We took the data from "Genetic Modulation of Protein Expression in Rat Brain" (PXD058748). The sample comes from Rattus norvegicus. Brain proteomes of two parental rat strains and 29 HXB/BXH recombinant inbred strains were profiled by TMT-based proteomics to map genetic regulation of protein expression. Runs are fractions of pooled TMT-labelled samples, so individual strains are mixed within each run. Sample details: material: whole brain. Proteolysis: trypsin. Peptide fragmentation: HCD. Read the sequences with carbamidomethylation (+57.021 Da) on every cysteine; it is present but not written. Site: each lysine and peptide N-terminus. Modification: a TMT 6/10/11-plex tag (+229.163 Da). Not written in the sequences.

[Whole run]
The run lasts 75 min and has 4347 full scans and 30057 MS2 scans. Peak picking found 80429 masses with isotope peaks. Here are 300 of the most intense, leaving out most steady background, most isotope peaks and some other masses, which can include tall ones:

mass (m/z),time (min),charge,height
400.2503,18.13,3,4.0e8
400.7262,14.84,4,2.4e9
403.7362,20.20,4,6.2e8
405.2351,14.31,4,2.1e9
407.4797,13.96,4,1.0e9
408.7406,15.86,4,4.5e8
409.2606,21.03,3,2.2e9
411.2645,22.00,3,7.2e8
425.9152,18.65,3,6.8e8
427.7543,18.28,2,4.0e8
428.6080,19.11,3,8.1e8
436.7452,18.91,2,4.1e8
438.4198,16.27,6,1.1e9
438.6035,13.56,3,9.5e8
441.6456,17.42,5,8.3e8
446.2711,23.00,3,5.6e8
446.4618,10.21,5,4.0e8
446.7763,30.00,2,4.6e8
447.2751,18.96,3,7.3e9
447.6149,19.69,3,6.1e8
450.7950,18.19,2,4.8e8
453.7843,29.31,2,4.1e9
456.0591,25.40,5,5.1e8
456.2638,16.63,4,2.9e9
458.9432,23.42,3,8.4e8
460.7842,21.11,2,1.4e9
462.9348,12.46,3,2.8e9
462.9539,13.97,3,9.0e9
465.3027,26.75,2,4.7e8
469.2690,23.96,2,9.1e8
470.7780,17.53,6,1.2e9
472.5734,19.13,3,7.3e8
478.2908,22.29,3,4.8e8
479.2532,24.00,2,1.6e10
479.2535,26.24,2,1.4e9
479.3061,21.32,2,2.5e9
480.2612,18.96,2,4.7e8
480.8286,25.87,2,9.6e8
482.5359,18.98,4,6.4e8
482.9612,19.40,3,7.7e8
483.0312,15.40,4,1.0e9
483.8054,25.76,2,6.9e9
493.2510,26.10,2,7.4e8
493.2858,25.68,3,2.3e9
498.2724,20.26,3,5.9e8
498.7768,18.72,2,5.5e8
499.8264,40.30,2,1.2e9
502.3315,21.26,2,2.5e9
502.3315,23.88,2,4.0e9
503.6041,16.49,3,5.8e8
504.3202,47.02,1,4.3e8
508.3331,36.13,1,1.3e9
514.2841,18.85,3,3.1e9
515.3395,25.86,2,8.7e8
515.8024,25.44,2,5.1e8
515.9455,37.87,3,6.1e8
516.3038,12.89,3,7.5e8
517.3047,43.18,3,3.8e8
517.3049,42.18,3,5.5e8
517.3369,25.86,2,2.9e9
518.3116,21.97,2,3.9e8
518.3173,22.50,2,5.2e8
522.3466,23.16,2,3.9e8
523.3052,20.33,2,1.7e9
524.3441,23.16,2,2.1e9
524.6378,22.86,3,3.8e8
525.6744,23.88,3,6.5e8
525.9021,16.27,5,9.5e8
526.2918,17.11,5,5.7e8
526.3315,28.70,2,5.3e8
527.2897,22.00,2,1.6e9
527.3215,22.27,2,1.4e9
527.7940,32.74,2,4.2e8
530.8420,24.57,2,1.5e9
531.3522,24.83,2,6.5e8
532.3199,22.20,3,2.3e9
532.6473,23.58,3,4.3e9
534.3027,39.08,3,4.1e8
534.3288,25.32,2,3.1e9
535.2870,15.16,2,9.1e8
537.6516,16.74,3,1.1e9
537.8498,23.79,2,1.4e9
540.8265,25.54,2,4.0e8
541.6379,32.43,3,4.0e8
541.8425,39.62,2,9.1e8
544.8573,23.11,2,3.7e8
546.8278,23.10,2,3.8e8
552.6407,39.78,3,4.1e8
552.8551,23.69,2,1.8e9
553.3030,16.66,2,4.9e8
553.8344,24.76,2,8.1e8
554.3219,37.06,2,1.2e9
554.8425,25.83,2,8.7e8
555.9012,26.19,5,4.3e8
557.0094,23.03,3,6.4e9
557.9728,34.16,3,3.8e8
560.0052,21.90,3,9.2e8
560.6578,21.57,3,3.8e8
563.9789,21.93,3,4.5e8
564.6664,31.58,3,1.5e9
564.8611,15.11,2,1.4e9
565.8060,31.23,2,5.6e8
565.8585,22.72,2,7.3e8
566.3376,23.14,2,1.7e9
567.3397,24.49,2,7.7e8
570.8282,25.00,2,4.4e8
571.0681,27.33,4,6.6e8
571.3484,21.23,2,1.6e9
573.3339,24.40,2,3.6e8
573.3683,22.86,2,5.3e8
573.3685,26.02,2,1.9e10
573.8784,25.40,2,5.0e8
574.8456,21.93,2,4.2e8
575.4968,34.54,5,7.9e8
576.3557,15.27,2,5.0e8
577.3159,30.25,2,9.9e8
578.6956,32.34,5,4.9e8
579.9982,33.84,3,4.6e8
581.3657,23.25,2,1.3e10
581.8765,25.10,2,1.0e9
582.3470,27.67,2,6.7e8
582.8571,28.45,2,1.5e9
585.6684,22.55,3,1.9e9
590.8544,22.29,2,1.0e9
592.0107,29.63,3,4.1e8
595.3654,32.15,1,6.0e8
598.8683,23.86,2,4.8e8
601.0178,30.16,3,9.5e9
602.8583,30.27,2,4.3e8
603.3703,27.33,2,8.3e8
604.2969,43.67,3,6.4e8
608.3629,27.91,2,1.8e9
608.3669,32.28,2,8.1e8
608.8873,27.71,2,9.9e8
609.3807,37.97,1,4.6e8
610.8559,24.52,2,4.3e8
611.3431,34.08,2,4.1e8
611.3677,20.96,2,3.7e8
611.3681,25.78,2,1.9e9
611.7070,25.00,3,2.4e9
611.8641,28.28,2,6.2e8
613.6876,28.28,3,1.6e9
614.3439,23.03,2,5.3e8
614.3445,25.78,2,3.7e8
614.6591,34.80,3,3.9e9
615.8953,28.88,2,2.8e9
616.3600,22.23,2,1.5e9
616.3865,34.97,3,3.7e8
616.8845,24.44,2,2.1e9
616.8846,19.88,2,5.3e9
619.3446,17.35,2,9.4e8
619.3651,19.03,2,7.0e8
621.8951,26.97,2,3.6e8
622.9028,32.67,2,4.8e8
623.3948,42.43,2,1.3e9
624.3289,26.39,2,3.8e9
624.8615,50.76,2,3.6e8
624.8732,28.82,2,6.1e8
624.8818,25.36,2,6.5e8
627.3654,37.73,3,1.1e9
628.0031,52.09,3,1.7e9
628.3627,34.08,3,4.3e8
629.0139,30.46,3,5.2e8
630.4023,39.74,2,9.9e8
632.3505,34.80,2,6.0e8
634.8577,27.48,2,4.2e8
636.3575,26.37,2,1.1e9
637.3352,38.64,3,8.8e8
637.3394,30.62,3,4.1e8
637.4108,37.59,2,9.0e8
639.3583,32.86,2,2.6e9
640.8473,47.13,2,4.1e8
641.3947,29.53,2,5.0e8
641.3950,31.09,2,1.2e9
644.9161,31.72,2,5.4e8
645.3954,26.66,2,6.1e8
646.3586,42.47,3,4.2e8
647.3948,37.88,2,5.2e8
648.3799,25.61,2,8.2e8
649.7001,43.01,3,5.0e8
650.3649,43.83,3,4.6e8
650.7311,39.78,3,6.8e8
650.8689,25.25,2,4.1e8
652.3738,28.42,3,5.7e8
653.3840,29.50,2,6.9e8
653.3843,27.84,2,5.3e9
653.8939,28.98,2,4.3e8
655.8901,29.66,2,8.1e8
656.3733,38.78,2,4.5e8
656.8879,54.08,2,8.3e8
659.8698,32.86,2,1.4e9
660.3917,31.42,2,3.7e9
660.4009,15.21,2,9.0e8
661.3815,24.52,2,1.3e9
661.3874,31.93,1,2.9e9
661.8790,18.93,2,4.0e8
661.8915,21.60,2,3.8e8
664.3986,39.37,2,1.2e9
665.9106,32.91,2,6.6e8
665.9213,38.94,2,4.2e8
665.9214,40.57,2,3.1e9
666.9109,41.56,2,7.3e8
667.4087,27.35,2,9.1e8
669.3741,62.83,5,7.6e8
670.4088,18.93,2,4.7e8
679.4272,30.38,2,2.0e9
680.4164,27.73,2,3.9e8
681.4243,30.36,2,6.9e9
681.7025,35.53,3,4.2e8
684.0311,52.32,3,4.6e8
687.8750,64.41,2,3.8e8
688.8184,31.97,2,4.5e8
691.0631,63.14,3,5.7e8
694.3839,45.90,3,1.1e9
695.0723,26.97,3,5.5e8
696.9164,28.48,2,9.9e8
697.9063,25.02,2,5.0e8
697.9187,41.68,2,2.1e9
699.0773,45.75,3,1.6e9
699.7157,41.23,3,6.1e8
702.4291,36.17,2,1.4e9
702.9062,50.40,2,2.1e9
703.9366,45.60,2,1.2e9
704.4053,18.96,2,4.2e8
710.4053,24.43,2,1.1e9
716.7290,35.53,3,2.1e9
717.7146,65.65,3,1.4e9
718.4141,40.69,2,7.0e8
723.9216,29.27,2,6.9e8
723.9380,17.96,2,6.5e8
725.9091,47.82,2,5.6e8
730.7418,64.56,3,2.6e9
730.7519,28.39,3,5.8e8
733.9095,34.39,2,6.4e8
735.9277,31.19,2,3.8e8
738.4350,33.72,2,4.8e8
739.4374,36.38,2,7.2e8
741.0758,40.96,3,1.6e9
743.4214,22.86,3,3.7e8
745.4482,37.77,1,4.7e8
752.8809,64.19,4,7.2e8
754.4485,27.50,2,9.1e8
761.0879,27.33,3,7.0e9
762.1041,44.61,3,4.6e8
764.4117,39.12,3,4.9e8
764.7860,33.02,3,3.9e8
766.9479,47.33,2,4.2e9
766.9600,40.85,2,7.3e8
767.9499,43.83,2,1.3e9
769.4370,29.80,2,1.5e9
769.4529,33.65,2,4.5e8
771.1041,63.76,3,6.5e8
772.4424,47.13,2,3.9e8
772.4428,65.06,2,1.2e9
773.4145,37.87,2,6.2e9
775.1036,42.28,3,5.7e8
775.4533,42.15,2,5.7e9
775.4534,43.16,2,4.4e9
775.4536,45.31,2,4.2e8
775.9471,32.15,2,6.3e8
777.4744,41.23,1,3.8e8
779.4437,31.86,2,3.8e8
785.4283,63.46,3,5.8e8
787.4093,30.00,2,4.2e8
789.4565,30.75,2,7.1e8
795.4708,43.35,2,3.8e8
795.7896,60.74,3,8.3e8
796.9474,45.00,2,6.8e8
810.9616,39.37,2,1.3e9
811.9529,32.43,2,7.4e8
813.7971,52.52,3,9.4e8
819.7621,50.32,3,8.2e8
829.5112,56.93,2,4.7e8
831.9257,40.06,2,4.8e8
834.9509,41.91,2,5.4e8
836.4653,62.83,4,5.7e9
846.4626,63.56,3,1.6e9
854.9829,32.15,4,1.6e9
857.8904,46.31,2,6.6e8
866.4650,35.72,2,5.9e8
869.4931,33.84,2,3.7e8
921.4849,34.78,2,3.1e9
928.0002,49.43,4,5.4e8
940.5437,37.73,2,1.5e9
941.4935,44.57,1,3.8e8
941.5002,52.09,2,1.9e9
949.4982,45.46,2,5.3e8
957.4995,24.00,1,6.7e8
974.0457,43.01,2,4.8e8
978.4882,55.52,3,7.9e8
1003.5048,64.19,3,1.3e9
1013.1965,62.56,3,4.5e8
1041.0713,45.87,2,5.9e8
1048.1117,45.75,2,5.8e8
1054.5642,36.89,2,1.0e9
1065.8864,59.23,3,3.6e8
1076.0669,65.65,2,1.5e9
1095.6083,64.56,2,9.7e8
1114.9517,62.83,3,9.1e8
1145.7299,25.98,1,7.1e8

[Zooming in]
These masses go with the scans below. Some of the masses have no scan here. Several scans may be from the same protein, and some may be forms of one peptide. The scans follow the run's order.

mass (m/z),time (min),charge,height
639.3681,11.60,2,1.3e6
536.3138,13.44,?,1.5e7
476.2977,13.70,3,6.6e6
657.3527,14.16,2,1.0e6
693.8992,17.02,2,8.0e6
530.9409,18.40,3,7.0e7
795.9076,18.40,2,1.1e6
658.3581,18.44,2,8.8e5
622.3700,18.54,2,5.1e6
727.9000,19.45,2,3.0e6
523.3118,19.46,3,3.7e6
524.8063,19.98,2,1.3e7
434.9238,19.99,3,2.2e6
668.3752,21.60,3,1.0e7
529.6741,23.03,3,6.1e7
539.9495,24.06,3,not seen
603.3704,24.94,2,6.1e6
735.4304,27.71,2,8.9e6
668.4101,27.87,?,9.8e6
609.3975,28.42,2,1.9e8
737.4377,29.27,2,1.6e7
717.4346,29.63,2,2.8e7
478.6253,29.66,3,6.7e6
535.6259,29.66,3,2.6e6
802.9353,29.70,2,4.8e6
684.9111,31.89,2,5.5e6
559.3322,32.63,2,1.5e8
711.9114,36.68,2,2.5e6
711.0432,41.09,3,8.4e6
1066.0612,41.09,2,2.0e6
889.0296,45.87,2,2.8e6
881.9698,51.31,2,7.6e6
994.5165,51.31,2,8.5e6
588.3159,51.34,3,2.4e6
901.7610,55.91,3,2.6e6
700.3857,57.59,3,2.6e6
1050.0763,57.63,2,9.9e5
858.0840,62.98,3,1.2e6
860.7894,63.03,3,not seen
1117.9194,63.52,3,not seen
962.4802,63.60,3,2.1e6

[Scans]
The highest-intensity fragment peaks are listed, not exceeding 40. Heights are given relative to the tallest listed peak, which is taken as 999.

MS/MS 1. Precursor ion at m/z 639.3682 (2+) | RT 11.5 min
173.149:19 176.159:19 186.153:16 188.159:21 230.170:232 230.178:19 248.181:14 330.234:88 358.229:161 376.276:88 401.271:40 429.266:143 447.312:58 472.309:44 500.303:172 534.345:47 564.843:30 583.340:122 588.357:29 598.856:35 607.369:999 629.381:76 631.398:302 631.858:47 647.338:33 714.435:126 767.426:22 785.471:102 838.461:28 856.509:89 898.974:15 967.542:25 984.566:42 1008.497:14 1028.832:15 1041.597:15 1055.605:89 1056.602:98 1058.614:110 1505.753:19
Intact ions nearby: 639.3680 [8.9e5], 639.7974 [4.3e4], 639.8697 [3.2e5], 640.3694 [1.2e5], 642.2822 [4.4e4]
Assignment: QAAM(+15.99)PSAK - secure, 99%
Protein: EH domain binding protein 1 (Ehbp1, F1LVX2)
Fragment assignments:
- precursor-CH4SO^2, 607.369
- y4, 631.398
- tag ion, 230.170
- b3, 500.303
- b1, 358.229
- b2, 429.266
- y5-CH4SO, 714.435
- b4-CH4SO, 583.340
- y6-CH4SO, 785.471
- y7-CH4SO, 856.509
- y1, 376.276
- a1, 330.234
- y2, 447.312
- y3, 534.345
- a3, 472.309
- a2, 401.271
- b4, 647.338
- b7-CH4SO, 838.461
- b6-CH4SO, 767.426

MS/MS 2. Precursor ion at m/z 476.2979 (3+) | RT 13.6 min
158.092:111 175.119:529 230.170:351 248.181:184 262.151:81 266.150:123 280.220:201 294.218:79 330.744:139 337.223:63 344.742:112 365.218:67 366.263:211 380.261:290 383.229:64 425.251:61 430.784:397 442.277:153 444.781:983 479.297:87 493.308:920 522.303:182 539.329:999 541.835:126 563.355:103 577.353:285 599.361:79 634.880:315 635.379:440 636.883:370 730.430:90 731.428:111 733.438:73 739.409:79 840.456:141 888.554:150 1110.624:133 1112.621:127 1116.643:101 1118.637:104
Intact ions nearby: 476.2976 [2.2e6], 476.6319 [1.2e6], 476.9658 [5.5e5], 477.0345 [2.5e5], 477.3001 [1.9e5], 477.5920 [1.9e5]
Assignment: KTAEPPAVR - secure, 99%
Protein: Damage-control phosphatase ARMT1 (Armt1, Q6AYT5)
Fragment assignments:
- y5, 539.329
- b4^2, 444.781
- b5^2, 493.308
- y1, 175.119
- tag ion, 230.170
- b3^2, 380.261
- b7^2, 577.353
- y5-NH3, 522.303
- y4, 442.277
- b4, 888.554
- y8, 840.456
- b6^2, 541.835
- int. PPA, 266.150
- b2^2, 344.742
- y1-NH3, 158.092
- b1^2, 294.218
- y7, 739.409
- int. PPAV, 365.218
- y4-NH3, 425.251

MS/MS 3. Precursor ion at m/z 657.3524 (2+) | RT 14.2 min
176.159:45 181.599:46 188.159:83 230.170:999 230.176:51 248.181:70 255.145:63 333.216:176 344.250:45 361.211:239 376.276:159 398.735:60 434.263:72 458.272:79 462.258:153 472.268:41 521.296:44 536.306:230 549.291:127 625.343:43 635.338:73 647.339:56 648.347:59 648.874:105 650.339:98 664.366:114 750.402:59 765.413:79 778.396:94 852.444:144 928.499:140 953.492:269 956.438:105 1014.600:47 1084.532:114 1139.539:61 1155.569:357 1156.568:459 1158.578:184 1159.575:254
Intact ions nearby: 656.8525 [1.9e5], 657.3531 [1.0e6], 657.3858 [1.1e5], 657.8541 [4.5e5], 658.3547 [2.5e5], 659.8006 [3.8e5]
Assignment: MTSTQCK - secure, 99%
Protein: Ribonuclease 4 (Rnase4, O55004)
Fragment assignments:
- tag ion, 230.170
- y6, 953.492
- b1, 361.211
- y2, 536.306
- a1, 333.216
- y1, 376.276
- b2, 462.258
- y5, 852.444
- b3, 549.291
- y3, 664.366
- b4, 650.339
- b5, 778.396
- y4, 765.413
- a2, 434.263
- precursor-H2O^2, 648.347
- a5, 750.402
- y3-NH3, 647.339
- a3, 521.296

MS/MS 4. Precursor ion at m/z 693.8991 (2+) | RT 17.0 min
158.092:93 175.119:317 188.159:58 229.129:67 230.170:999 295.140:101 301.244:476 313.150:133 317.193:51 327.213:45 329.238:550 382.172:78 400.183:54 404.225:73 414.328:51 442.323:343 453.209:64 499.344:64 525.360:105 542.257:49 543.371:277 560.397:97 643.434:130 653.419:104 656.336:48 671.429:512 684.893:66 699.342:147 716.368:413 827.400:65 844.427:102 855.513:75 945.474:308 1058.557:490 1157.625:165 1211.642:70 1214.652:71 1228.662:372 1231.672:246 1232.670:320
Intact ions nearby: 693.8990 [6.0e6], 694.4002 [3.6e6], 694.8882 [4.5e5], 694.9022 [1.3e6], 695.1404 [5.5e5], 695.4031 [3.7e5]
Assignment: VLTQPSQSAAR - secure, 99%
Protein: Conserved oligomeric Golgi complex subunit 5 (Cog5, A0A8I6G993)
Fragment assignments:
- tag ion, 230.170
- b1, 329.238
- b4, 671.429
- y10, 1058.557
- a1, 301.244
- y7, 716.368
- b2, 442.323
- y1, 175.119
- y9, 945.474
- b3, 543.371
- y7-NH3, 699.342
- int. QPS, 313.150
- a4, 643.434
- b3-H2O, 525.360
- b4-H2O, 653.419
- y8, 844.427
- int. QPS-H2O, 295.140
- y1-NH3, 158.092
- b6, 855.513
- y4, 404.225
- y2-NH3, 229.129
- precursor-H2O^2, 684.893
- y8-NH3, 827.400
- int. PSQS, 400.183
- y3, 317.193
- a2, 414.328
- int. PSQSAA, 542.257

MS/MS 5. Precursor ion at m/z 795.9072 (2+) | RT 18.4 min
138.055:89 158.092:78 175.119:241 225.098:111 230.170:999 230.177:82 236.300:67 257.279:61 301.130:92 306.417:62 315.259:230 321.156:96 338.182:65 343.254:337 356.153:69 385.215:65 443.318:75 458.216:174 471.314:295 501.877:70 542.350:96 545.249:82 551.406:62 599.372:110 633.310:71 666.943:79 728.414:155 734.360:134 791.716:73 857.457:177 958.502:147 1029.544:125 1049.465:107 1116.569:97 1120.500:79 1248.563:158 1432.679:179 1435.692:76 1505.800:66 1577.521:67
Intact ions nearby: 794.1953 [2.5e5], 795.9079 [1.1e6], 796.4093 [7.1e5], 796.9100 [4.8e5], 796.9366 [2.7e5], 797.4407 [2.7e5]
Assignment: LQAGEETASHYR - secure, 99%
Protein: Neurochondrin (Ncdn, O35095)
Fragment assignments:
- tag ion, 230.170
- b1, 343.254
- b2, 471.314
- y1, 175.119
- a1, 315.259
- b6, 857.457
- y3-NH3, 458.216
- y11, 1248.563
- b5, 728.414
- b7, 958.502
- y6, 734.360
- b8, 1029.544
- int. SH, 225.098
- b4, 599.372
- y9, 1049.465
- b9, 1116.569
- y2-NH3, 321.156
- b3, 542.350
- int. HY, 301.130
- y4-NH3, 545.249
- y10, 1120.500
- y1-NH3, 158.092
- a2, 443.318
- y5, 633.310
- y2, 338.182

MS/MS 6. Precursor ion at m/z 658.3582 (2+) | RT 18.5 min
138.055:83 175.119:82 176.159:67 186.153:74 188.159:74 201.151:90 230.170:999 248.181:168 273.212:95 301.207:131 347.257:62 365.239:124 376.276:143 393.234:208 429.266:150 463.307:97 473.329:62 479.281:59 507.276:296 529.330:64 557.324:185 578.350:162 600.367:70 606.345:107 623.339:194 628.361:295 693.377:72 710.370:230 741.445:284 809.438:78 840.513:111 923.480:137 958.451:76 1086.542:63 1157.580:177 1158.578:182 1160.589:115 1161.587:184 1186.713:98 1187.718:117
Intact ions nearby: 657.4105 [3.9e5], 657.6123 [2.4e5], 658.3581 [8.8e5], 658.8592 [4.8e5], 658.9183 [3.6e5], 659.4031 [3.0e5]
Assignment: YNVSCSK - secure, 99%
Protein: Polyhomeotic homolog 3 (Phc3, A0A0G2K2B0)
Fragment assignments:
- tag ion, 230.170
- b2, 507.276
- y4, 710.370
- b1, 393.234
- y3, 623.339
- a3, 578.350
- y1, 376.276
- y6, 923.480
- a1, 365.239
- b3, 606.345
- y2, 463.307
- y5, 809.438
- b4, 693.377
- a2, 479.281

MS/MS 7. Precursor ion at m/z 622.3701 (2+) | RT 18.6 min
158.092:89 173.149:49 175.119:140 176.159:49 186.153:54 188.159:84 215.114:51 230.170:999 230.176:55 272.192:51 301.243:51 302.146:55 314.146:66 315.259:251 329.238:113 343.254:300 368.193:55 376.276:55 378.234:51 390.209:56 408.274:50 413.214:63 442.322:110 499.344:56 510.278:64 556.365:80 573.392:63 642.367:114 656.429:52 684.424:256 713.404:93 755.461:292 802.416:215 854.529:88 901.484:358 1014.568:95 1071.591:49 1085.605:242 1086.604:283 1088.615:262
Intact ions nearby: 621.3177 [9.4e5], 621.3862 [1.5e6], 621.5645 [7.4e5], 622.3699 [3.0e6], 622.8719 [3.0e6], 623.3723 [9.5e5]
Assignment: IVGGQAVASGR - secure, 99%
Protein: Transmembrane serine protease 5 (Tmprss5, F1LSP0)
Fragment assignments:
- tag ion, 230.170
- y10, 901.484
- b1, 343.254
- b6, 755.461
- b5, 684.424
- a1, 315.259
- y9, 802.416
- y1, 175.119
- b2, 442.322
- y1-NH3, 158.092
- b7, 854.529
- b4, 556.365
- int. GGQA, 314.146
- b3, 499.344
- y4, 390.209
- y3-NH3, 302.146
- a5, 656.429
- y2-NH3, 215.114

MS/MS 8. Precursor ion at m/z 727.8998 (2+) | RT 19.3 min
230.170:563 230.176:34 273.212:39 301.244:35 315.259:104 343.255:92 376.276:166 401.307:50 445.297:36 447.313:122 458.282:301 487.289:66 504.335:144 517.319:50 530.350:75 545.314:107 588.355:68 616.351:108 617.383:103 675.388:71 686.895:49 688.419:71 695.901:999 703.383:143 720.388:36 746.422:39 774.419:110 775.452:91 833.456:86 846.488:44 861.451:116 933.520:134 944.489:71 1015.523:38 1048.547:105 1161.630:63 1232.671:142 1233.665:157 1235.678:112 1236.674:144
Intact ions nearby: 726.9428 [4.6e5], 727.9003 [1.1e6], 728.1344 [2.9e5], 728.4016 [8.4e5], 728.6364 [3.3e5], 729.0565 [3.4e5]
Assignment: LDSASASM(+15.99)AK - secure, 99%
Protein: Long-chain specific acyl-CoA dehydrogenase, mitochondrial (Acadl, P15650)
Fragment assignments:
- precursor-CH4SO^2, 695.901
- tag ion, 230.170
- b2, 458.282
- y1, 376.276
- b5, 703.383
- y8-CH4SO, 933.520
- y2, 447.313
- b7, 861.451
- b6, 774.419
- b4, 616.351
- b3, 545.314
- y9-CH4SO, 1048.547
- a1, 315.259
- y4-CH4SO, 617.383
- b1, 343.255
- y6-CH4SO, 775.452
- a7, 833.456
- y3-CH4SO, 530.350
- a5, 675.388
- y5-CH4SO, 688.419
- b8-CH4SO, 944.489
- a4, 588.355
- a3, 517.319
- y7-CH4SO, 846.488
- a6, 746.422
- b9-CH4SO, 1015.523

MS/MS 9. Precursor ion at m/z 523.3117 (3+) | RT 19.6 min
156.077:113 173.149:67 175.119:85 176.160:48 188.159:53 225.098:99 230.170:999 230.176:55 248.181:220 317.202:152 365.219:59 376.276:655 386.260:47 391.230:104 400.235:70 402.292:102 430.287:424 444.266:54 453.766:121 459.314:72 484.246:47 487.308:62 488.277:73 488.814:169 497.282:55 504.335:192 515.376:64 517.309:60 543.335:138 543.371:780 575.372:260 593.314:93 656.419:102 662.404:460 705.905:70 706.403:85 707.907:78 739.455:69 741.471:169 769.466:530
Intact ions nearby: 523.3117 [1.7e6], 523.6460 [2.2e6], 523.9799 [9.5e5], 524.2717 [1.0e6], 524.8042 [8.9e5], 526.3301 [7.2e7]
Assignment: SILPEHSAQK - secure, 99%
Protein: Apoptotic chromatin condensation inducer in the nucleus (Acin1, E9PST5)
Fragment assignments:
- tag ion, 230.170
- b3, 543.371
- y1, 376.276
- b5, 769.466
- y4, 662.404
- b2, 430.287
- y3, 575.372
- y2, 504.335
- a5, 741.471
- b1, 317.202
- b6^2, 453.766
- y5-H2O^2, 391.230
- a2, 402.292
- int. HS, 225.098
- b7-H2O^2, 488.277
- y5^2, 400.235
- a3, 515.376
- y2-NH3, 487.308
- precursor-H2O^3, 517.309
- b7^2, 497.282

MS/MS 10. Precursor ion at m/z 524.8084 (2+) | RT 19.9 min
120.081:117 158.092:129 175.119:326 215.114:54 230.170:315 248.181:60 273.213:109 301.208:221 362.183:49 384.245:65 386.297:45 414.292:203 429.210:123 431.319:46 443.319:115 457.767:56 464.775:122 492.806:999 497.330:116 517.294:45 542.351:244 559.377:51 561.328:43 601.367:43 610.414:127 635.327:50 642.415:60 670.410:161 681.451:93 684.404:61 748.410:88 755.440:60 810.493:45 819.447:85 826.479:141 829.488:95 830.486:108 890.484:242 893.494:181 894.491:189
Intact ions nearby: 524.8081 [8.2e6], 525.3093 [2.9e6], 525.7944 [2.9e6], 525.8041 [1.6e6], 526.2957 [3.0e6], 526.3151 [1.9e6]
Assignment: AIQQFGR - favoured, 80% or none of these - outside chance, 20%
Protein: Protein strawberry notch homolog 1 (Sbno1, Q5BJL5), if the peptide is right
Fragment assignments:
- y1, 175.119
- tag ion, 230.170
- b3, 542.351
- b1, 301.208
- b2, 414.292
- b4, 670.410
- y1-NH3, 158.092
- imm. F, 120.081
- a1, 273.213
- y6, 748.410
- a4, 642.415
- y2-NH3, 215.114
- y5, 635.327
- y3-NH3, 362.183
- a2, 386.297

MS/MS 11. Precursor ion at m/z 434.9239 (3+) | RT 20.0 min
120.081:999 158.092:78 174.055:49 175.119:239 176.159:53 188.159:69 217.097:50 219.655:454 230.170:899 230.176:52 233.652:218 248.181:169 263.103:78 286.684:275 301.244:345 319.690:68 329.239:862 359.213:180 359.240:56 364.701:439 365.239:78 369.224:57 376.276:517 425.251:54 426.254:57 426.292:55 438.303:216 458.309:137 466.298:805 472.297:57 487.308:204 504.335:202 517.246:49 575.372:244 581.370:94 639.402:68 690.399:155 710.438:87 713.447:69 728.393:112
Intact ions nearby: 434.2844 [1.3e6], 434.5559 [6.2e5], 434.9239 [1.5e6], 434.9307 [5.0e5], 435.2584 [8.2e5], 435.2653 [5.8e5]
Assignment: VHFDAQK - secure, 99%
Protein: DnaJ (Hsp40) homolog, subfamily C, member 28 (Dnajc28, A0A8I6ACY5)
Fragment assignments:
- imm. F, 120.081
- tag ion, 230.170
- b1, 329.239
- b2, 466.298
- y1, 376.276
- b4^2, 364.701
- a1, 301.244
- y3, 575.372
- b2^2, 233.652
- a2, 438.303
- y2-NH3, 487.308
- y2, 504.335
- y4, 690.399
- b4, 728.393
- int. FD, 263.103

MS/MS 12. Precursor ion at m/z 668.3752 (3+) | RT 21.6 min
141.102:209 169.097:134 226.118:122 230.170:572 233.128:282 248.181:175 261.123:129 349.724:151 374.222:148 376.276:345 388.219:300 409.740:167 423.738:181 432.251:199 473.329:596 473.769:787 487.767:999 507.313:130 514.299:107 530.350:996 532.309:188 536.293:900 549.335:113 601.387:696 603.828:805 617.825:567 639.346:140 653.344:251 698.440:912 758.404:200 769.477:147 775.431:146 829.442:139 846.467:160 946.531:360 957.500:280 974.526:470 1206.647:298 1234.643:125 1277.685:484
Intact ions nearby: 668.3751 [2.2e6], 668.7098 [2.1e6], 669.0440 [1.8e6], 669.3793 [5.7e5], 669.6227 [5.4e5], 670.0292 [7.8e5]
Assignment: YRPEAQPYAPAGPK - secure, 99%
Protein: Tight junction protein ZO-1 (Tjp1, A0A0G2K2P5)
Fragment assignments:
- b6^2, 487.767
- y3, 530.350
- y5, 698.440
- b7^2, 536.293
- y4, 601.387
- y2, 473.329
- tag ion, 230.170
- b8^2, 617.825
- b6, 974.526
- a6, 946.531
- y1, 376.276
- b4^2, 388.219
- a8, 1206.647
- int. PY-CO, 233.128
- b6-NH3, 957.500
- b9^2, 653.344
- int. AP-CO, 141.102
- b4-NH3, 758.404
- b2-NH3, 532.309
- b5^2, 423.738
- b5, 846.467
- y5^2, 349.724
- y6, 769.477
- b4, 775.431
- b5-NH3, 829.442
- int. AP, 169.097
- int. PY, 261.123
- b8, 1234.643
- int. QP, 226.118
- b2, 549.335

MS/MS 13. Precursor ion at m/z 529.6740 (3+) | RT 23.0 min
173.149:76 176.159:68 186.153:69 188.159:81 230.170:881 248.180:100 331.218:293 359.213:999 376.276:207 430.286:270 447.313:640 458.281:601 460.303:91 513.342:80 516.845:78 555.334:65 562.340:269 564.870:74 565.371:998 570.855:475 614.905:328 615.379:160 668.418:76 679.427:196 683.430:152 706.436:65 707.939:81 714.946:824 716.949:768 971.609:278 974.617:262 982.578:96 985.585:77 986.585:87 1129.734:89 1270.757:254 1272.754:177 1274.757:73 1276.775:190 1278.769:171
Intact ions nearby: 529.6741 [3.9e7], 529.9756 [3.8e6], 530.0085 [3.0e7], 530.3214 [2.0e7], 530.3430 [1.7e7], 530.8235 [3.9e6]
Assignment: EVPLKDAK - secure, 99%
Protein: Ras-related protein Rab-31 (Rab31, Q6GQP4)
Fragment assignments:
- b1, 359.213
- y6^2, 565.371
- tag ion, 230.170
- y2, 447.313
- b2, 458.281
- b6^2, 570.855
- y7^2, 614.905
- a1, 331.218
- a2, 430.286
- y3, 562.340
- y1, 376.276
- int. PLKD, 683.430
- y4^2, 460.303
- y6, 1129.734
- b5^2, 513.342
- y5^2, 516.845
- b4, 668.418
- b3, 555.334

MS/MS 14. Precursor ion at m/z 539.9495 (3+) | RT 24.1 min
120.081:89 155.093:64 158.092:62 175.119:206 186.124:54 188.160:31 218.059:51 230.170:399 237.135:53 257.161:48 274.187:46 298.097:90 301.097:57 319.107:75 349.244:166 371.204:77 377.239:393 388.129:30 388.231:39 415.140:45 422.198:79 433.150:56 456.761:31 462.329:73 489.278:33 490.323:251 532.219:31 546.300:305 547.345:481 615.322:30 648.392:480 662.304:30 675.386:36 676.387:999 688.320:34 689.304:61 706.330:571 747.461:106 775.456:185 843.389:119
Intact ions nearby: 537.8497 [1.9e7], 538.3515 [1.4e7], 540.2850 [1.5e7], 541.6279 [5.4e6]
Assignment: FLGEVHCGTNVR - secure, 99%
Protein: Protein-arginine deiminase type-2 (Padi2, P20717)
Fragment assignments:
- b4, 676.387
- y6, 706.330
- b3, 547.345
- a4, 648.392
- tag ion, 230.170
- b1, 377.239
- y5, 546.300
- b2, 490.323
- y1, 175.119
- b5, 775.456
- a1, 349.244
- y7, 843.389
- a5, 747.461
- int. HC, 298.097
- imm. F, 120.081
- y7^2, 422.198
- y3-NH3, 371.204
- int. CGT, 319.107
- a2, 462.329
- y1-NH3, 158.092
- y6-NH3, 689.304
- int. CGT-H2O, 301.097
- int. CGTN, 433.150
- int. VH, 237.135
- int. CG, 218.059
- y2-NH3, 257.161
- y2, 274.187
- y3, 388.231
- y6-H2O, 688.320
- y4, 489.278
- b6^2, 456.761

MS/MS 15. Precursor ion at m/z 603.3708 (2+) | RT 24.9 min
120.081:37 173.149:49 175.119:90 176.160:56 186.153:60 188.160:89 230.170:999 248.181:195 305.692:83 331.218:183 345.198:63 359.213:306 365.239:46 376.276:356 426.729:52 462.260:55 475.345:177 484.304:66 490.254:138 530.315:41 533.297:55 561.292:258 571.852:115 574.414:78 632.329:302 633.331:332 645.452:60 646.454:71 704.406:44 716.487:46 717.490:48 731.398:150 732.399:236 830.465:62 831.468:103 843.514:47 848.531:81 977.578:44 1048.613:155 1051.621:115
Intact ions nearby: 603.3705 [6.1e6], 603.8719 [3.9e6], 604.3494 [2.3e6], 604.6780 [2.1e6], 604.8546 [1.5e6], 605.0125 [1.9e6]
Assignment: EMAAVVK - secure, 99%
Protein: Aspartate aminotransferase, mitochondrial (Got2, P00507)
Fragment assignments:
- tag ion, 230.170
- y1, 376.276
- b1, 359.213
- b4, 632.329
- b3, 561.292
- a1, 331.218
- y2, 475.345
- b5, 731.398
- b2, 490.254
- y3, 574.414
- b6, 830.465
- y4, 645.452
- a2, 462.260
- a3, 533.297
- y5, 716.487

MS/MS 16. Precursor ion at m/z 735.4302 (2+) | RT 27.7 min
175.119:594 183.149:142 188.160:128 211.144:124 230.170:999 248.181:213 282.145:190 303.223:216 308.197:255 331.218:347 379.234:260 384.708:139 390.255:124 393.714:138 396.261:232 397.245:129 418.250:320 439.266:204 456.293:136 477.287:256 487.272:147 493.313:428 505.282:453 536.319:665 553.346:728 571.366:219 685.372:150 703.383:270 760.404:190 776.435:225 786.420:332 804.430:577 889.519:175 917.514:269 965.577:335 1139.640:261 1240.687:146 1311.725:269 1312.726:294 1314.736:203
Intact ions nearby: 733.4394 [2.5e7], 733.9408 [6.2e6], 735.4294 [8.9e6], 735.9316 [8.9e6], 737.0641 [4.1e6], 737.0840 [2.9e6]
Assignment: TSSPTTLPPLAR - secure, 99%
Protein: Eukaryotic translation initiation factor 4 gamma, 3 (Eif4g3, A0A8I6A378)
Fragment assignments:
- tag ion, 230.170
- y5, 553.346
- y5-NH3, 536.319
- y1, 175.119
- b6, 804.430
- b3, 505.282
- b1, 331.218
- y9, 965.577
- b6-H2O, 786.420
- b2, 418.250
- b5, 703.383
- b7, 917.514
- y11, 1139.640
- int. PPLA, 379.234
- a3, 477.287
- int. LPP, 308.197
- a6, 776.435
- a1, 303.223
- y4-NH3, 439.266
- a7, 889.519
- b5-H2O, 685.372
- b3-H2O, 487.272
- int. LP-CO, 183.149
- y4, 456.293
- int. LP, 211.144
- a2, 390.255

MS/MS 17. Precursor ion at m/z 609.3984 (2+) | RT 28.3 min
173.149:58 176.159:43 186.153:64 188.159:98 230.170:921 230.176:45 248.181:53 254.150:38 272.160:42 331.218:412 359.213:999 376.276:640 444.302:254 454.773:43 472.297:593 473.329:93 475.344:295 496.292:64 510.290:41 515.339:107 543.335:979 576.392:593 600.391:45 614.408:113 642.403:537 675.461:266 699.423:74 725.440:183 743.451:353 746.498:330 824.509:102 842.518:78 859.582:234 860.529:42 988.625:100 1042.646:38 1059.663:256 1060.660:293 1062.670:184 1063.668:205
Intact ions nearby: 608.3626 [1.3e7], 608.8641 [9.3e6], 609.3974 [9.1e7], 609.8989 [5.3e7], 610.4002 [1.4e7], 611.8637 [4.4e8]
Assignment: ELAVTVK - favoured, 65% or EIAVTVK - outside chance, 30%
Leucine and isoleucine cannot be told apart here.
Protein: Filamin B (Flnb, A0A0G2JXT8)
Fragment assignments, assuming the first:
- b1, 359.213
- b3, 543.335
- tag ion, 230.170
- y1, 376.276
- b2, 472.297
- y3, 576.392
- b4, 642.403
- a1, 331.218
- b5, 743.451
- y5, 746.498
- y2, 475.344
- y4, 675.461
- a2, 444.302
- y6, 859.582
- b5-H2O, 725.440
- a4, 614.408
- a3, 515.339
- b6-H2O, 824.509
- b6, 842.518
- precursor-H2O^2, 600.391
- int. AVT, 272.160
- int. AVT-H2O, 254.150

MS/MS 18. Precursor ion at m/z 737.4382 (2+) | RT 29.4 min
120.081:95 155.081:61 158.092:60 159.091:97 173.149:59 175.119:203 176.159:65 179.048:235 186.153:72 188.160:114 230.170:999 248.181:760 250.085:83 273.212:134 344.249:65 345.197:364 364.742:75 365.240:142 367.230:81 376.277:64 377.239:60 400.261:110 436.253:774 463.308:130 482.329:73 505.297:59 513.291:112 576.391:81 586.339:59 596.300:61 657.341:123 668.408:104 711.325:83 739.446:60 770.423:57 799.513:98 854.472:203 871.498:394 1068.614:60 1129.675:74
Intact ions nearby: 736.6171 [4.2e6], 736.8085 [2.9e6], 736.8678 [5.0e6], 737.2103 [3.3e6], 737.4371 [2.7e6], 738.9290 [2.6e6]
Assignment: DPTNIQLSK - secure, 99%
Protein: a variant or close relative of Spectrin alpha chain, non-erythrocytic 1 (Sptan1, P16086)
Fragment assignments:
- tag ion, 230.170
- b1, 345.197
- y2, 463.308
- b4, 657.341
- y3, 576.391
- y8, 1129.675
- y1, 376.277
- b5, 770.423

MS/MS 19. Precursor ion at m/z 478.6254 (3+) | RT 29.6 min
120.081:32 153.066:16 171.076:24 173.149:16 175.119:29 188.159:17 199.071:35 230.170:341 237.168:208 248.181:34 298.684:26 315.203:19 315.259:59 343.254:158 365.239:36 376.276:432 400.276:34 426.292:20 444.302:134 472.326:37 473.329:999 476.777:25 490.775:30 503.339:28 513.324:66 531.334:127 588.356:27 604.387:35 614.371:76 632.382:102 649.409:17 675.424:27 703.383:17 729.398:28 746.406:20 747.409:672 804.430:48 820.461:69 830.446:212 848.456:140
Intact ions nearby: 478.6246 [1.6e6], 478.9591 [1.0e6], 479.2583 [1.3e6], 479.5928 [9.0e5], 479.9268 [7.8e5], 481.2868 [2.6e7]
Assignment: LTSTDTLPK - secure, 99%
Protein: Protein 4.1 (Epb41, A6ISR5)
Fragment assignments:
- y2, 473.329
- b5, 747.409
- y1, 376.276
- tag ion, 230.170
- b6-H2O, 830.446
- y2^2, 237.168
- b1, 343.254
- b6, 848.456
- b2, 444.302
- b3, 531.334
- b4, 632.382
- b4-H2O, 614.371
- a6, 820.461
- b3-H2O, 513.324
- a1, 315.259
- a4, 604.387
- a3, 503.339
- b5-H2O, 729.398
- b2-H2O, 426.292

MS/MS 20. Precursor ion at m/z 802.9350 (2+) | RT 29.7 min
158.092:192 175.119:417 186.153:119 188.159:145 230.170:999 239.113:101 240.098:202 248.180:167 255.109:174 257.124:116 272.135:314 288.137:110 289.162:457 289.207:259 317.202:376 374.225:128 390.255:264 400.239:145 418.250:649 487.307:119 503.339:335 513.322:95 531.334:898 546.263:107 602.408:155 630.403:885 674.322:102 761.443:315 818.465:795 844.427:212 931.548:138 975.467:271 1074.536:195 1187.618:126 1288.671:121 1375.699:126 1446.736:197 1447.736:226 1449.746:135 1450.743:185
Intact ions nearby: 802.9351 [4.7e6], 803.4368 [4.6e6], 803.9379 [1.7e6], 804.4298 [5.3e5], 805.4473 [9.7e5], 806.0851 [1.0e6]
Assignment: STLVMGIQQENR - secure, 99%
Protein: FGFR1 oncogene partner 2 homolog (Fgfr1op2, Q6TA25)
Fragment assignments:
- tag ion, 230.170
- b3, 531.334
- b4, 630.403
- b6, 818.465
- b2, 418.250
- y2, 289.162
- y1, 175.119
- b1, 317.202
- a3, 503.339
- b5, 761.443
- y2-NH3, 272.135
- y8, 975.467
- a2, 390.255
- a1, 289.207
- y7, 844.427
- y9, 1074.536
- y1-NH3, 158.092
- a4, 602.408
- b2-H2O, 400.239
- b7, 931.548
- y10, 1187.618
- y11, 1288.671
- int. QQ, 257.124
- int. VMG, 288.137
- y4, 546.263
- y5, 674.322
- b3-H2O, 513.322

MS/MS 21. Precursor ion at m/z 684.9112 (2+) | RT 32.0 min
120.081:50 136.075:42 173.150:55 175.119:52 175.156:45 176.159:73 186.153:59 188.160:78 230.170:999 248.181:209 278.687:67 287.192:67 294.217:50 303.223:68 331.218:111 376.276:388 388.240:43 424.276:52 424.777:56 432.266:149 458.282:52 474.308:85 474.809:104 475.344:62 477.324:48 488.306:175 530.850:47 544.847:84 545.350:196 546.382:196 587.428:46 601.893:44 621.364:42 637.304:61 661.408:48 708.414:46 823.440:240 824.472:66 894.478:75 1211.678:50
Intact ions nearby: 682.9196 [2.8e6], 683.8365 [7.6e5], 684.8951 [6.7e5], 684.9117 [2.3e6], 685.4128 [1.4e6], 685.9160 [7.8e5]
Assignment: TTLYDAVK - secure, 99%
Protein: Phosphatidylinositol 3-kinase regulatory subunit beta (Pik3r2, Q63788)
Fragment assignments:
- tag ion, 230.170
- y1, 376.276
- b5, 823.440
- y3, 546.382
- b3, 545.350
- b2, 432.266
- b1, 331.218
- b6, 894.478
- a1, 303.223
- y5, 824.472
- y2, 475.344
- y4, 661.408
- b4, 708.414
- imm. Y, 136.075

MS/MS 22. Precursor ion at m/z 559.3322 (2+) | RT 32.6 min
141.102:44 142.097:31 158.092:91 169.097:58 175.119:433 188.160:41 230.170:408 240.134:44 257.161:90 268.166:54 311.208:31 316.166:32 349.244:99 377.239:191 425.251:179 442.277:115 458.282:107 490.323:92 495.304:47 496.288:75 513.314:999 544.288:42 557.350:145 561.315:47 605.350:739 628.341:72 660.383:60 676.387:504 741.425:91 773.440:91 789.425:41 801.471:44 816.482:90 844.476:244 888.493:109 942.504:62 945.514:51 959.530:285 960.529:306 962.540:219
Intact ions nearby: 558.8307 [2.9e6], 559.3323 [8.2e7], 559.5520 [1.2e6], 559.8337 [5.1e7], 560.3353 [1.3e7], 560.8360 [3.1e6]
Assignment: VEVPFAAR - secure, 99%
Protein: Glia-derived nexin (Serpine2, P07092)
Fragment assignments:
- y1, 175.119
- tag ion, 230.170
- b3, 557.350
- b2, 458.282
- y1-NH3, 158.092
- y6, 660.383
- y5, 561.315
- b5, 801.471
- y5-NH3, 544.288
- y7, 789.425

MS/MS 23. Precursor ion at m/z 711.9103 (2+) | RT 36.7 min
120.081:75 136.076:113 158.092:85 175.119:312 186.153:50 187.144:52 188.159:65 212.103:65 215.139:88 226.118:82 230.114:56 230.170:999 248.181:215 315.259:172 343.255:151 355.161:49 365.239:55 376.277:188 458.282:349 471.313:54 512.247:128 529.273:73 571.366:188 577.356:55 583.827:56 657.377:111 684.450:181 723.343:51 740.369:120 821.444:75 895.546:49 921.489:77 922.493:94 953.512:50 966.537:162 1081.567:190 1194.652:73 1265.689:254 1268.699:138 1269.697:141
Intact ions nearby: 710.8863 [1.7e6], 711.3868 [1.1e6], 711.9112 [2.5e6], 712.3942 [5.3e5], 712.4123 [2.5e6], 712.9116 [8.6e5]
Assignment: IQGEYTLTLR - secure, 99%
Protein: Phosphatidylinositol 3-kinase regulatory subunit beta (Pik3r2, Q63788)
Fragment assignments:
- tag ion, 230.170
- y1, 175.119
- a1, 315.259
- b1, 343.255
- imm. Y, 136.076
- b4, 657.377
- y1-NH3, 158.092
- b6, 921.489
- b2, 471.313

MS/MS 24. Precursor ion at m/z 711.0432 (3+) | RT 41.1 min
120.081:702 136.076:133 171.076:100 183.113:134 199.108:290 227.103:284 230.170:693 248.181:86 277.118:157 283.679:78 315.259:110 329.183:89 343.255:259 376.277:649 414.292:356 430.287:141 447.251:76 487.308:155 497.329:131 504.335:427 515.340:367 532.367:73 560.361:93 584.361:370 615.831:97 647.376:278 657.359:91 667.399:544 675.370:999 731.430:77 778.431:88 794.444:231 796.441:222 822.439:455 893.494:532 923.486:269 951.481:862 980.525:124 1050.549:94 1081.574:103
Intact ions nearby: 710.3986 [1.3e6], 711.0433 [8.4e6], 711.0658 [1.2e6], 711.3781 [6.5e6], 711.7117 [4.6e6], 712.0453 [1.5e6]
Assignment: LATCFEVTSPEYQK - secure, 99%
Protein: Alsin (Als2, P0C5Y8)
Fragment assignments:
- b4, 675.370
- b6, 951.481
- imm. F, 120.081
- tag ion, 230.170
- y1, 376.277
- y3, 667.399
- y5, 893.494
- b5, 822.439
- y2, 504.335
- b3, 515.340
- b2, 414.292
- int. PE-CO, 199.108
- int. PE, 227.103
- a4, 647.376
- a6, 923.486
- b1, 343.255
- a5, 794.444
- y4, 796.441
- int. FE, 277.118
- y2-NH3, 487.308
- imm. Y, 136.076
- b3-H2O, 497.329
- y6, 980.525
- a1, 315.259
- y7, 1081.574
- b7, 1050.549
- b4-H2O, 657.359
- y4-H2O, 778.431
- y5^2, 447.251

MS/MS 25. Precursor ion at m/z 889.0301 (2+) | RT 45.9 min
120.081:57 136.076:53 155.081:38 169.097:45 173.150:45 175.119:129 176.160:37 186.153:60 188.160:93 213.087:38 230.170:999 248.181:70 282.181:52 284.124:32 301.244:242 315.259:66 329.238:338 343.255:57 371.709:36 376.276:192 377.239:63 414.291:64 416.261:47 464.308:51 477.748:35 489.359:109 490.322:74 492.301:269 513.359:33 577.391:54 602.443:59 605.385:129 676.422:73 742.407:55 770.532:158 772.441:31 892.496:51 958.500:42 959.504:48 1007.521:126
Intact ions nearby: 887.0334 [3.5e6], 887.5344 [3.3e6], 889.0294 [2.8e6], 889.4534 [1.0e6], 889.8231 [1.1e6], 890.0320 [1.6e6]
Assignment: VYLATDDPALLK - secure, 99%
Protein: Alpha-(1,6)-fucosyltransferase (Fut8, Q6EV76)
Fragment assignments:
- tag ion, 230.170
- b1, 329.238
- b2, 492.301
- a1, 301.244
- y1, 376.276
- y5, 770.532
- b3, 605.385
- b7, 1007.521
- y2, 489.359
- b4, 676.422
- y3, 602.443
- a3, 577.391
- imm. Y, 136.076
- int. PAL, 282.181
- b6, 892.496
- a2, 464.308
- int. PA, 169.097
- int. DP, 213.087
- int. DPA, 284.124

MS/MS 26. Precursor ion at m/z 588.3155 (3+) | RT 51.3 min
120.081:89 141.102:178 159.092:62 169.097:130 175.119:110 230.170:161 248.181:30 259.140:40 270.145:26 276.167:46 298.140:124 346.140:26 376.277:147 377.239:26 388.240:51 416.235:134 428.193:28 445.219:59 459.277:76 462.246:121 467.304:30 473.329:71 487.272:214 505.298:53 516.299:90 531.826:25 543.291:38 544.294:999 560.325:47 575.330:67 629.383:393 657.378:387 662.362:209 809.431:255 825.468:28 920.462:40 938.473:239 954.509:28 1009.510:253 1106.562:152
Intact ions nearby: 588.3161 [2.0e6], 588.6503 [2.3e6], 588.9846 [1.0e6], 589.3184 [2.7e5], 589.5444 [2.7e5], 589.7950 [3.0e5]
Assignment: GEAGIPAEFSIWTR - secure, 99%
Protein: Filamin B (Flnb, A0A0G2JXT8)
Fragment assignments:
- b4, 544.294
- a5, 629.383
- b5, 657.378
- y6, 809.431
- y8, 1009.510
- y7, 938.473
- b3, 487.272
- y5, 662.362
- int. PA-CO, 141.102
- tag ion, 230.170
- y9, 1106.562
- b2, 416.235
- int. PA, 169.097
- int. PAE, 298.140
- y3, 462.246
- y1, 175.119
- a4, 516.299
- imm. F, 120.081
- a3, 459.277
- y4, 575.330
- imm. W, 159.092
- y3-NH3, 445.219
- a2, 388.240
- y2, 276.167
- y7-H2O, 920.462
- y2-NH3, 259.140
- b7, 825.468
- b8, 954.509

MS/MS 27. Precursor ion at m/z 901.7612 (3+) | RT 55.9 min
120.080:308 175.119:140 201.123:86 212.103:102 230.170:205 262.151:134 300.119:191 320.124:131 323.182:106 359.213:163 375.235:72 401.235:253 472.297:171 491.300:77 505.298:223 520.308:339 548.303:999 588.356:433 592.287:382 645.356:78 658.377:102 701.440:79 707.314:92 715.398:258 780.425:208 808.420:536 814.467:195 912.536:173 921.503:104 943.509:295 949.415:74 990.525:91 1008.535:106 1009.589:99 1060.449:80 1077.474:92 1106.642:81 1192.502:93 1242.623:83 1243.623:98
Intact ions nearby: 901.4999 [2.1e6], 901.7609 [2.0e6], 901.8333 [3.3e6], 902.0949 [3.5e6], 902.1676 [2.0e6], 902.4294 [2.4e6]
Assignment: GNFPYLSAFGDLDQNQDGCISR - secure, 99%
Protein: RAS guanyl-releasing protein 2 (Rasgrp2, P0C643)
Fragment assignments:
- b3, 548.303
- b5, 808.420
- y5, 592.287
- a3, 520.308
- imm. F, 120.080
- b2, 401.235
- a5, 780.425
- tag ion, 230.170
- y1, 175.119
- y2, 262.151
- int. FGD, 320.124
- b7, 1008.535
- b6, 921.503
- y10, 1192.502
- y6, 707.314
- y9, 1077.474
- b7-H2O, 990.525
- int. LS, 201.123
- y9-NH3, 1060.449
- b4, 645.356
- y8, 949.415
- y3, 375.235

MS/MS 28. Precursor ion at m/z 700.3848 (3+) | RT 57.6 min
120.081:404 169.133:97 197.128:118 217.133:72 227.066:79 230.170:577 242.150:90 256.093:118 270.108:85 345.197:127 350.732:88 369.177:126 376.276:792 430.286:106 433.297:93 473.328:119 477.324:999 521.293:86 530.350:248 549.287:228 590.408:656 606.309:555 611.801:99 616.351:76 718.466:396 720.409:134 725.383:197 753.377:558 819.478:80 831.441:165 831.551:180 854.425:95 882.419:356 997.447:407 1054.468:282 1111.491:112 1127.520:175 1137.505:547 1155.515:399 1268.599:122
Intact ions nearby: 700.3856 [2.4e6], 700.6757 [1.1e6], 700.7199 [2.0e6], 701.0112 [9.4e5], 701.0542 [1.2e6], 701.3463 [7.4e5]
Assignment: DGFGFEDGTLLQLTK - secure, 99%
Protein: Ectonucleoside triphosphate diphosphohydrolase 5 (Entpd5, Q6P6S9)
Fragment assignments:
- y2, 477.324
- y1, 376.276
- y3, 590.408
- tag ion, 230.170
- b5, 753.377
- b4, 606.309
- b9-H2O, 1137.505
- b7, 997.447
- imm. F, 120.081
- b9, 1155.515
- y4, 718.466
- b6, 882.419
- b8, 1054.468
- b3, 549.287
- a5, 725.383
- y5, 831.551
- a9, 1127.520
- b1, 345.197
- b10, 1268.599
- a6, 854.425
- int. LQ, 242.150
- y4-H2O^2, 350.732
- a3, 521.293

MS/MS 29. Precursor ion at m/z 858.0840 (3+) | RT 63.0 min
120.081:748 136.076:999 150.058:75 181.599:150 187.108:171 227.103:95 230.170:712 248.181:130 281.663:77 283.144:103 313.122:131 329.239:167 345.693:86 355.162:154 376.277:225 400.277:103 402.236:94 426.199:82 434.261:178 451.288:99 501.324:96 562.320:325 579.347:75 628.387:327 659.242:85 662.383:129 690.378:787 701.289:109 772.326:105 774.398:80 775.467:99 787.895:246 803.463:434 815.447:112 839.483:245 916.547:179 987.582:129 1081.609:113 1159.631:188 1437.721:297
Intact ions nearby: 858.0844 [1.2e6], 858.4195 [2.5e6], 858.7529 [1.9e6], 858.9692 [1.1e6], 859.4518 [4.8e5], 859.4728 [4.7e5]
Assignment: GFQQILAGDYDHLPEQAFYM - secure, 99%
Protein: ATP synthase F(1) complex catalytic subunit beta, mitochondrial (Atp5f1b, P10719)
Fragment assignments:
- imm. Y, 136.076
- b4, 690.378
- imm. F, 120.081
- tag ion, 230.170
- b5, 803.463
- b3, 562.320
- b11, 1437.721
- b12^2, 787.895
- b9, 1159.631
- b6, 916.547
- b2, 434.261
- int. PEQ, 355.162
- y2, 313.122
- b7, 987.582
- a4, 662.383
- a5, 775.467
- int. PE, 227.103
- int. PEQA, 426.199
- y1, 150.058

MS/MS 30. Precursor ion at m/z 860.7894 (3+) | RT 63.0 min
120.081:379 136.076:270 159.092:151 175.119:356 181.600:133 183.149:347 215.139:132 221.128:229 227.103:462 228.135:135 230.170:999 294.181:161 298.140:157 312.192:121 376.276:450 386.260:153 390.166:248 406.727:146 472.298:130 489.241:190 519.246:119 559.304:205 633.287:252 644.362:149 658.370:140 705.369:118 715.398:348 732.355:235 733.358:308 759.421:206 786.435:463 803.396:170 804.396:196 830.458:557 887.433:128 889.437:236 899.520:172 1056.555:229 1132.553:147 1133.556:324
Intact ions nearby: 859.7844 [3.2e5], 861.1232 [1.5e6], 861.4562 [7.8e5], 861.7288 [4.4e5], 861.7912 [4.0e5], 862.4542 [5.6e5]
Assignment: SNQVTAPEYVFLISELAGEQR - probable, 90%
Protein: Protein strawberry notch homolog 1 (Sbno1, Q5BJL5)
Fragment assignments:
- tag ion, 230.170
- b6, 830.458
- imm. F, 120.081
- y1, 175.119
- imm. Y, 136.076
- int. PEY, 390.166
- y8, 889.437
- b8, 1056.555
- b5, 759.421
- b3, 559.304
- y4, 489.241
- int. APE, 298.140
- b4, 658.370

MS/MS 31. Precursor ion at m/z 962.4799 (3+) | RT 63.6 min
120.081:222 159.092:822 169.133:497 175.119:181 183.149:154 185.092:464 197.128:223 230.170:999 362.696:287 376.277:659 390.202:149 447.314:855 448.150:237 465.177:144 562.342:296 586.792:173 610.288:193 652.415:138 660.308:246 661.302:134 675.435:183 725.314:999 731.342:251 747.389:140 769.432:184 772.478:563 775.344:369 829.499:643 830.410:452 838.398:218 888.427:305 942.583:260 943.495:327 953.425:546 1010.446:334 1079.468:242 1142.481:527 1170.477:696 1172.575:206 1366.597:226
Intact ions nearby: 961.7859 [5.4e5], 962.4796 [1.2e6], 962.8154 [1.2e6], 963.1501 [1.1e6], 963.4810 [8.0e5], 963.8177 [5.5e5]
Assignment: CGYDLDGCPVWYDIIGPLDAK - secure, 99%
Protein: SEC14-like protein 2 (Sec14l2, Q99MS0)
Fragment assignments:
- tag ion, 230.170
- b4, 725.314
- y2, 447.314
- imm. W, 159.092
- b8, 1170.477
- y1, 376.277
- y6, 829.499
- y5, 772.478
- b6, 953.425
- a8, 1142.481
- int. PV-CO, 169.133
- b7, 1010.446
- y3, 562.342
- y7, 942.583
- b10, 1366.597
- int. PV, 197.128
- b5, 838.398
- b3, 610.288
- b1, 390.202
- int. WYD, 465.177
- int. PVWYD, 661.302

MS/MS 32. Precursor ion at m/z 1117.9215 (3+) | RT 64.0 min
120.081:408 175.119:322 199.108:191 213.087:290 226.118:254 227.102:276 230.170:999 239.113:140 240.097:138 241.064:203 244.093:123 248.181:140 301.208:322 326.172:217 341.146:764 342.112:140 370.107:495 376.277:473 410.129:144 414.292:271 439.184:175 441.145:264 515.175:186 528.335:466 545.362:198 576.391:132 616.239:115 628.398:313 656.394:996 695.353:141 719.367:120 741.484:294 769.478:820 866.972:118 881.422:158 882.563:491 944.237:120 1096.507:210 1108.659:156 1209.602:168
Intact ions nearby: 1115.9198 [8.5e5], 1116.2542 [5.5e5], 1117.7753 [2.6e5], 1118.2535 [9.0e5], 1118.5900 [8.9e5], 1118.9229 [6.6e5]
Assignment: ALNQLLPEPDLPQDLQQLNTGEMEIFR - probable, 90%
Protein: Signal transducer and activator of transcription (Stat2, Q5XI26)
Fragment assignments:
- tag ion, 230.170
- b4, 656.394
- b5, 769.478
- int. PQD, 341.146
- b6, 882.563
- b3, 528.335
- imm. F, 120.081
- b1, 301.208
- y1, 175.119
- a4, 628.398
- a5, 741.484
- int. PD, 213.087
- int. PE, 227.102
- b2, 414.292
- int. PQ, 226.118
- int. PDL, 326.172
- y9, 1096.507
- int. PE-CO, 199.108
- int. PEPD, 439.184
- y10, 1209.602
- y7, 881.422
- b8, 1108.659
- y5, 695.353
- int. QD, 244.093

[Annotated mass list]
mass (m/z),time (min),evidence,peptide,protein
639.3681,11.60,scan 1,QAAM(+15.99)PSAK,Ehbp1
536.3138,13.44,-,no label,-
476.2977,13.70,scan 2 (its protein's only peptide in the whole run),KTAEPPAVR,Armt1 (rests on one peptide)
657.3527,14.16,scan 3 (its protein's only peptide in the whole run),MTSTQCK,Rnase4 (rests on one peptide)
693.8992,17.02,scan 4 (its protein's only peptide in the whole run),VLTQPSQSAAR,Cog5 (rests on one peptide)
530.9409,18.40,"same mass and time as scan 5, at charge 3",LQAGEETASHYR,Ncdn
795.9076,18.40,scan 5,LQAGEETASHYR,Ncdn
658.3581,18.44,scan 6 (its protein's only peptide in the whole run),YNVSCSK,Phc3 (rests on one peptide)
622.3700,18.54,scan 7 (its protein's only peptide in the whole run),IVGGQAVASGR,Tmprss5 (rests on one peptide)
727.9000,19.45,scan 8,LDSASASM(+15.99)AK,Acadl
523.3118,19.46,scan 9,SILPEHSAQK,Acin1
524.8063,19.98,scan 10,AIQQFGR (uncertain),"Sbno1, if the peptide is right"
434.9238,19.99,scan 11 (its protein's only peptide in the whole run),VHFDAQK,Dnajc28 (rests on one peptide)
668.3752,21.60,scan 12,YRPEAQPYAPAGPK,Tjp1
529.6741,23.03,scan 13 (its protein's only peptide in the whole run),EVPLKDAK,Rab31 (rests on one peptide)
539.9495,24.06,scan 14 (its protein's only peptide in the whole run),FLGEVHCGTNVR,Padi2 (rests on one peptide)
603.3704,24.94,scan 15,EMAAVVK,Got2
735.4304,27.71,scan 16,TSSPTTLPPLAR,Eif4g3
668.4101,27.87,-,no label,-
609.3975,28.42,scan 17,ELAVTVK (I or L uncertain),Flnb
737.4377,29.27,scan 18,DPTNIQLSK,a variant or close relative of Sptan1
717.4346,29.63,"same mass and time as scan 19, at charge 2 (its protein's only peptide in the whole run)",LTSTDTLPK,Epb41 (rests on one peptide)
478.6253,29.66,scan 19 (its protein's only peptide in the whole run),LTSTDTLPK,Epb41 (rests on one peptide)
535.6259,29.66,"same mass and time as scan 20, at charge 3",STLVMGIQQENR,Fgfr1op2
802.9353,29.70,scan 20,STLVMGIQQENR,Fgfr1op2
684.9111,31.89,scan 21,TTLYDAVK,Pik3r2
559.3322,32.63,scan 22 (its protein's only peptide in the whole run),VEVPFAAR,Serpine2 (rests on one peptide)
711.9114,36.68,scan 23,IQGEYTLTLR,Pik3r2
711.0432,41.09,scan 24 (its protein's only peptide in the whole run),LATCFEVTSPEYQK,Als2 (rests on one peptide)
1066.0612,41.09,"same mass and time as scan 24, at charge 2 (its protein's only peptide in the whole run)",LATCFEVTSPEYQK,Als2 (rests on one peptide)
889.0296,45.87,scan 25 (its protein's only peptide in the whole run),VYLATDDPALLK,Fut8 (rests on one peptide)
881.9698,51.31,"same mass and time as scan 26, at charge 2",GEAGIPAEFSIWTR,Flnb
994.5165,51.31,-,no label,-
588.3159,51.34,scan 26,GEAGIPAEFSIWTR,Flnb
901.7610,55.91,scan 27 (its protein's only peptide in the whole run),GNFPYLSAFGDLDQNQDGCISR,Rasgrp2 (rests on one peptide)
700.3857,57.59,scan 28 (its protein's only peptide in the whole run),DGFGFEDGTLLQLTK,Entpd5 (rests on one peptide)
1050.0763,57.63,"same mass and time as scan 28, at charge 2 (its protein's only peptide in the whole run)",DGFGFEDGTLLQLTK,Entpd5 (rests on one peptide)
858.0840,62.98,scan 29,GFQQILAGDYDHLPEQAFYM,Atp5f1b
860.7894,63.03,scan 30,SNQVTAPEYVFLISELAGEQR,Sbno1
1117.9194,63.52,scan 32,ALNQLLPEPDLPQDLQQLNTGEMEIFR,Stat2
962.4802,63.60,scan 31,CGYDLDGCPVWYDIIGPLDAK,Sec14l2

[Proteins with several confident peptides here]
- Scans 17 and 26: 2 peptides of Filamin B (Flnb, A0A0G2JXT8). These scans cover residues 486-492 and 2206-2219 of its 2602 residues.
- Scans 21 and 23: 2 peptides of Phosphatidylinositol 3-kinase regulatory subunit beta (Pik3r2, Q63788). These scans cover residues 168-175 and 355-364 of its 722 residues.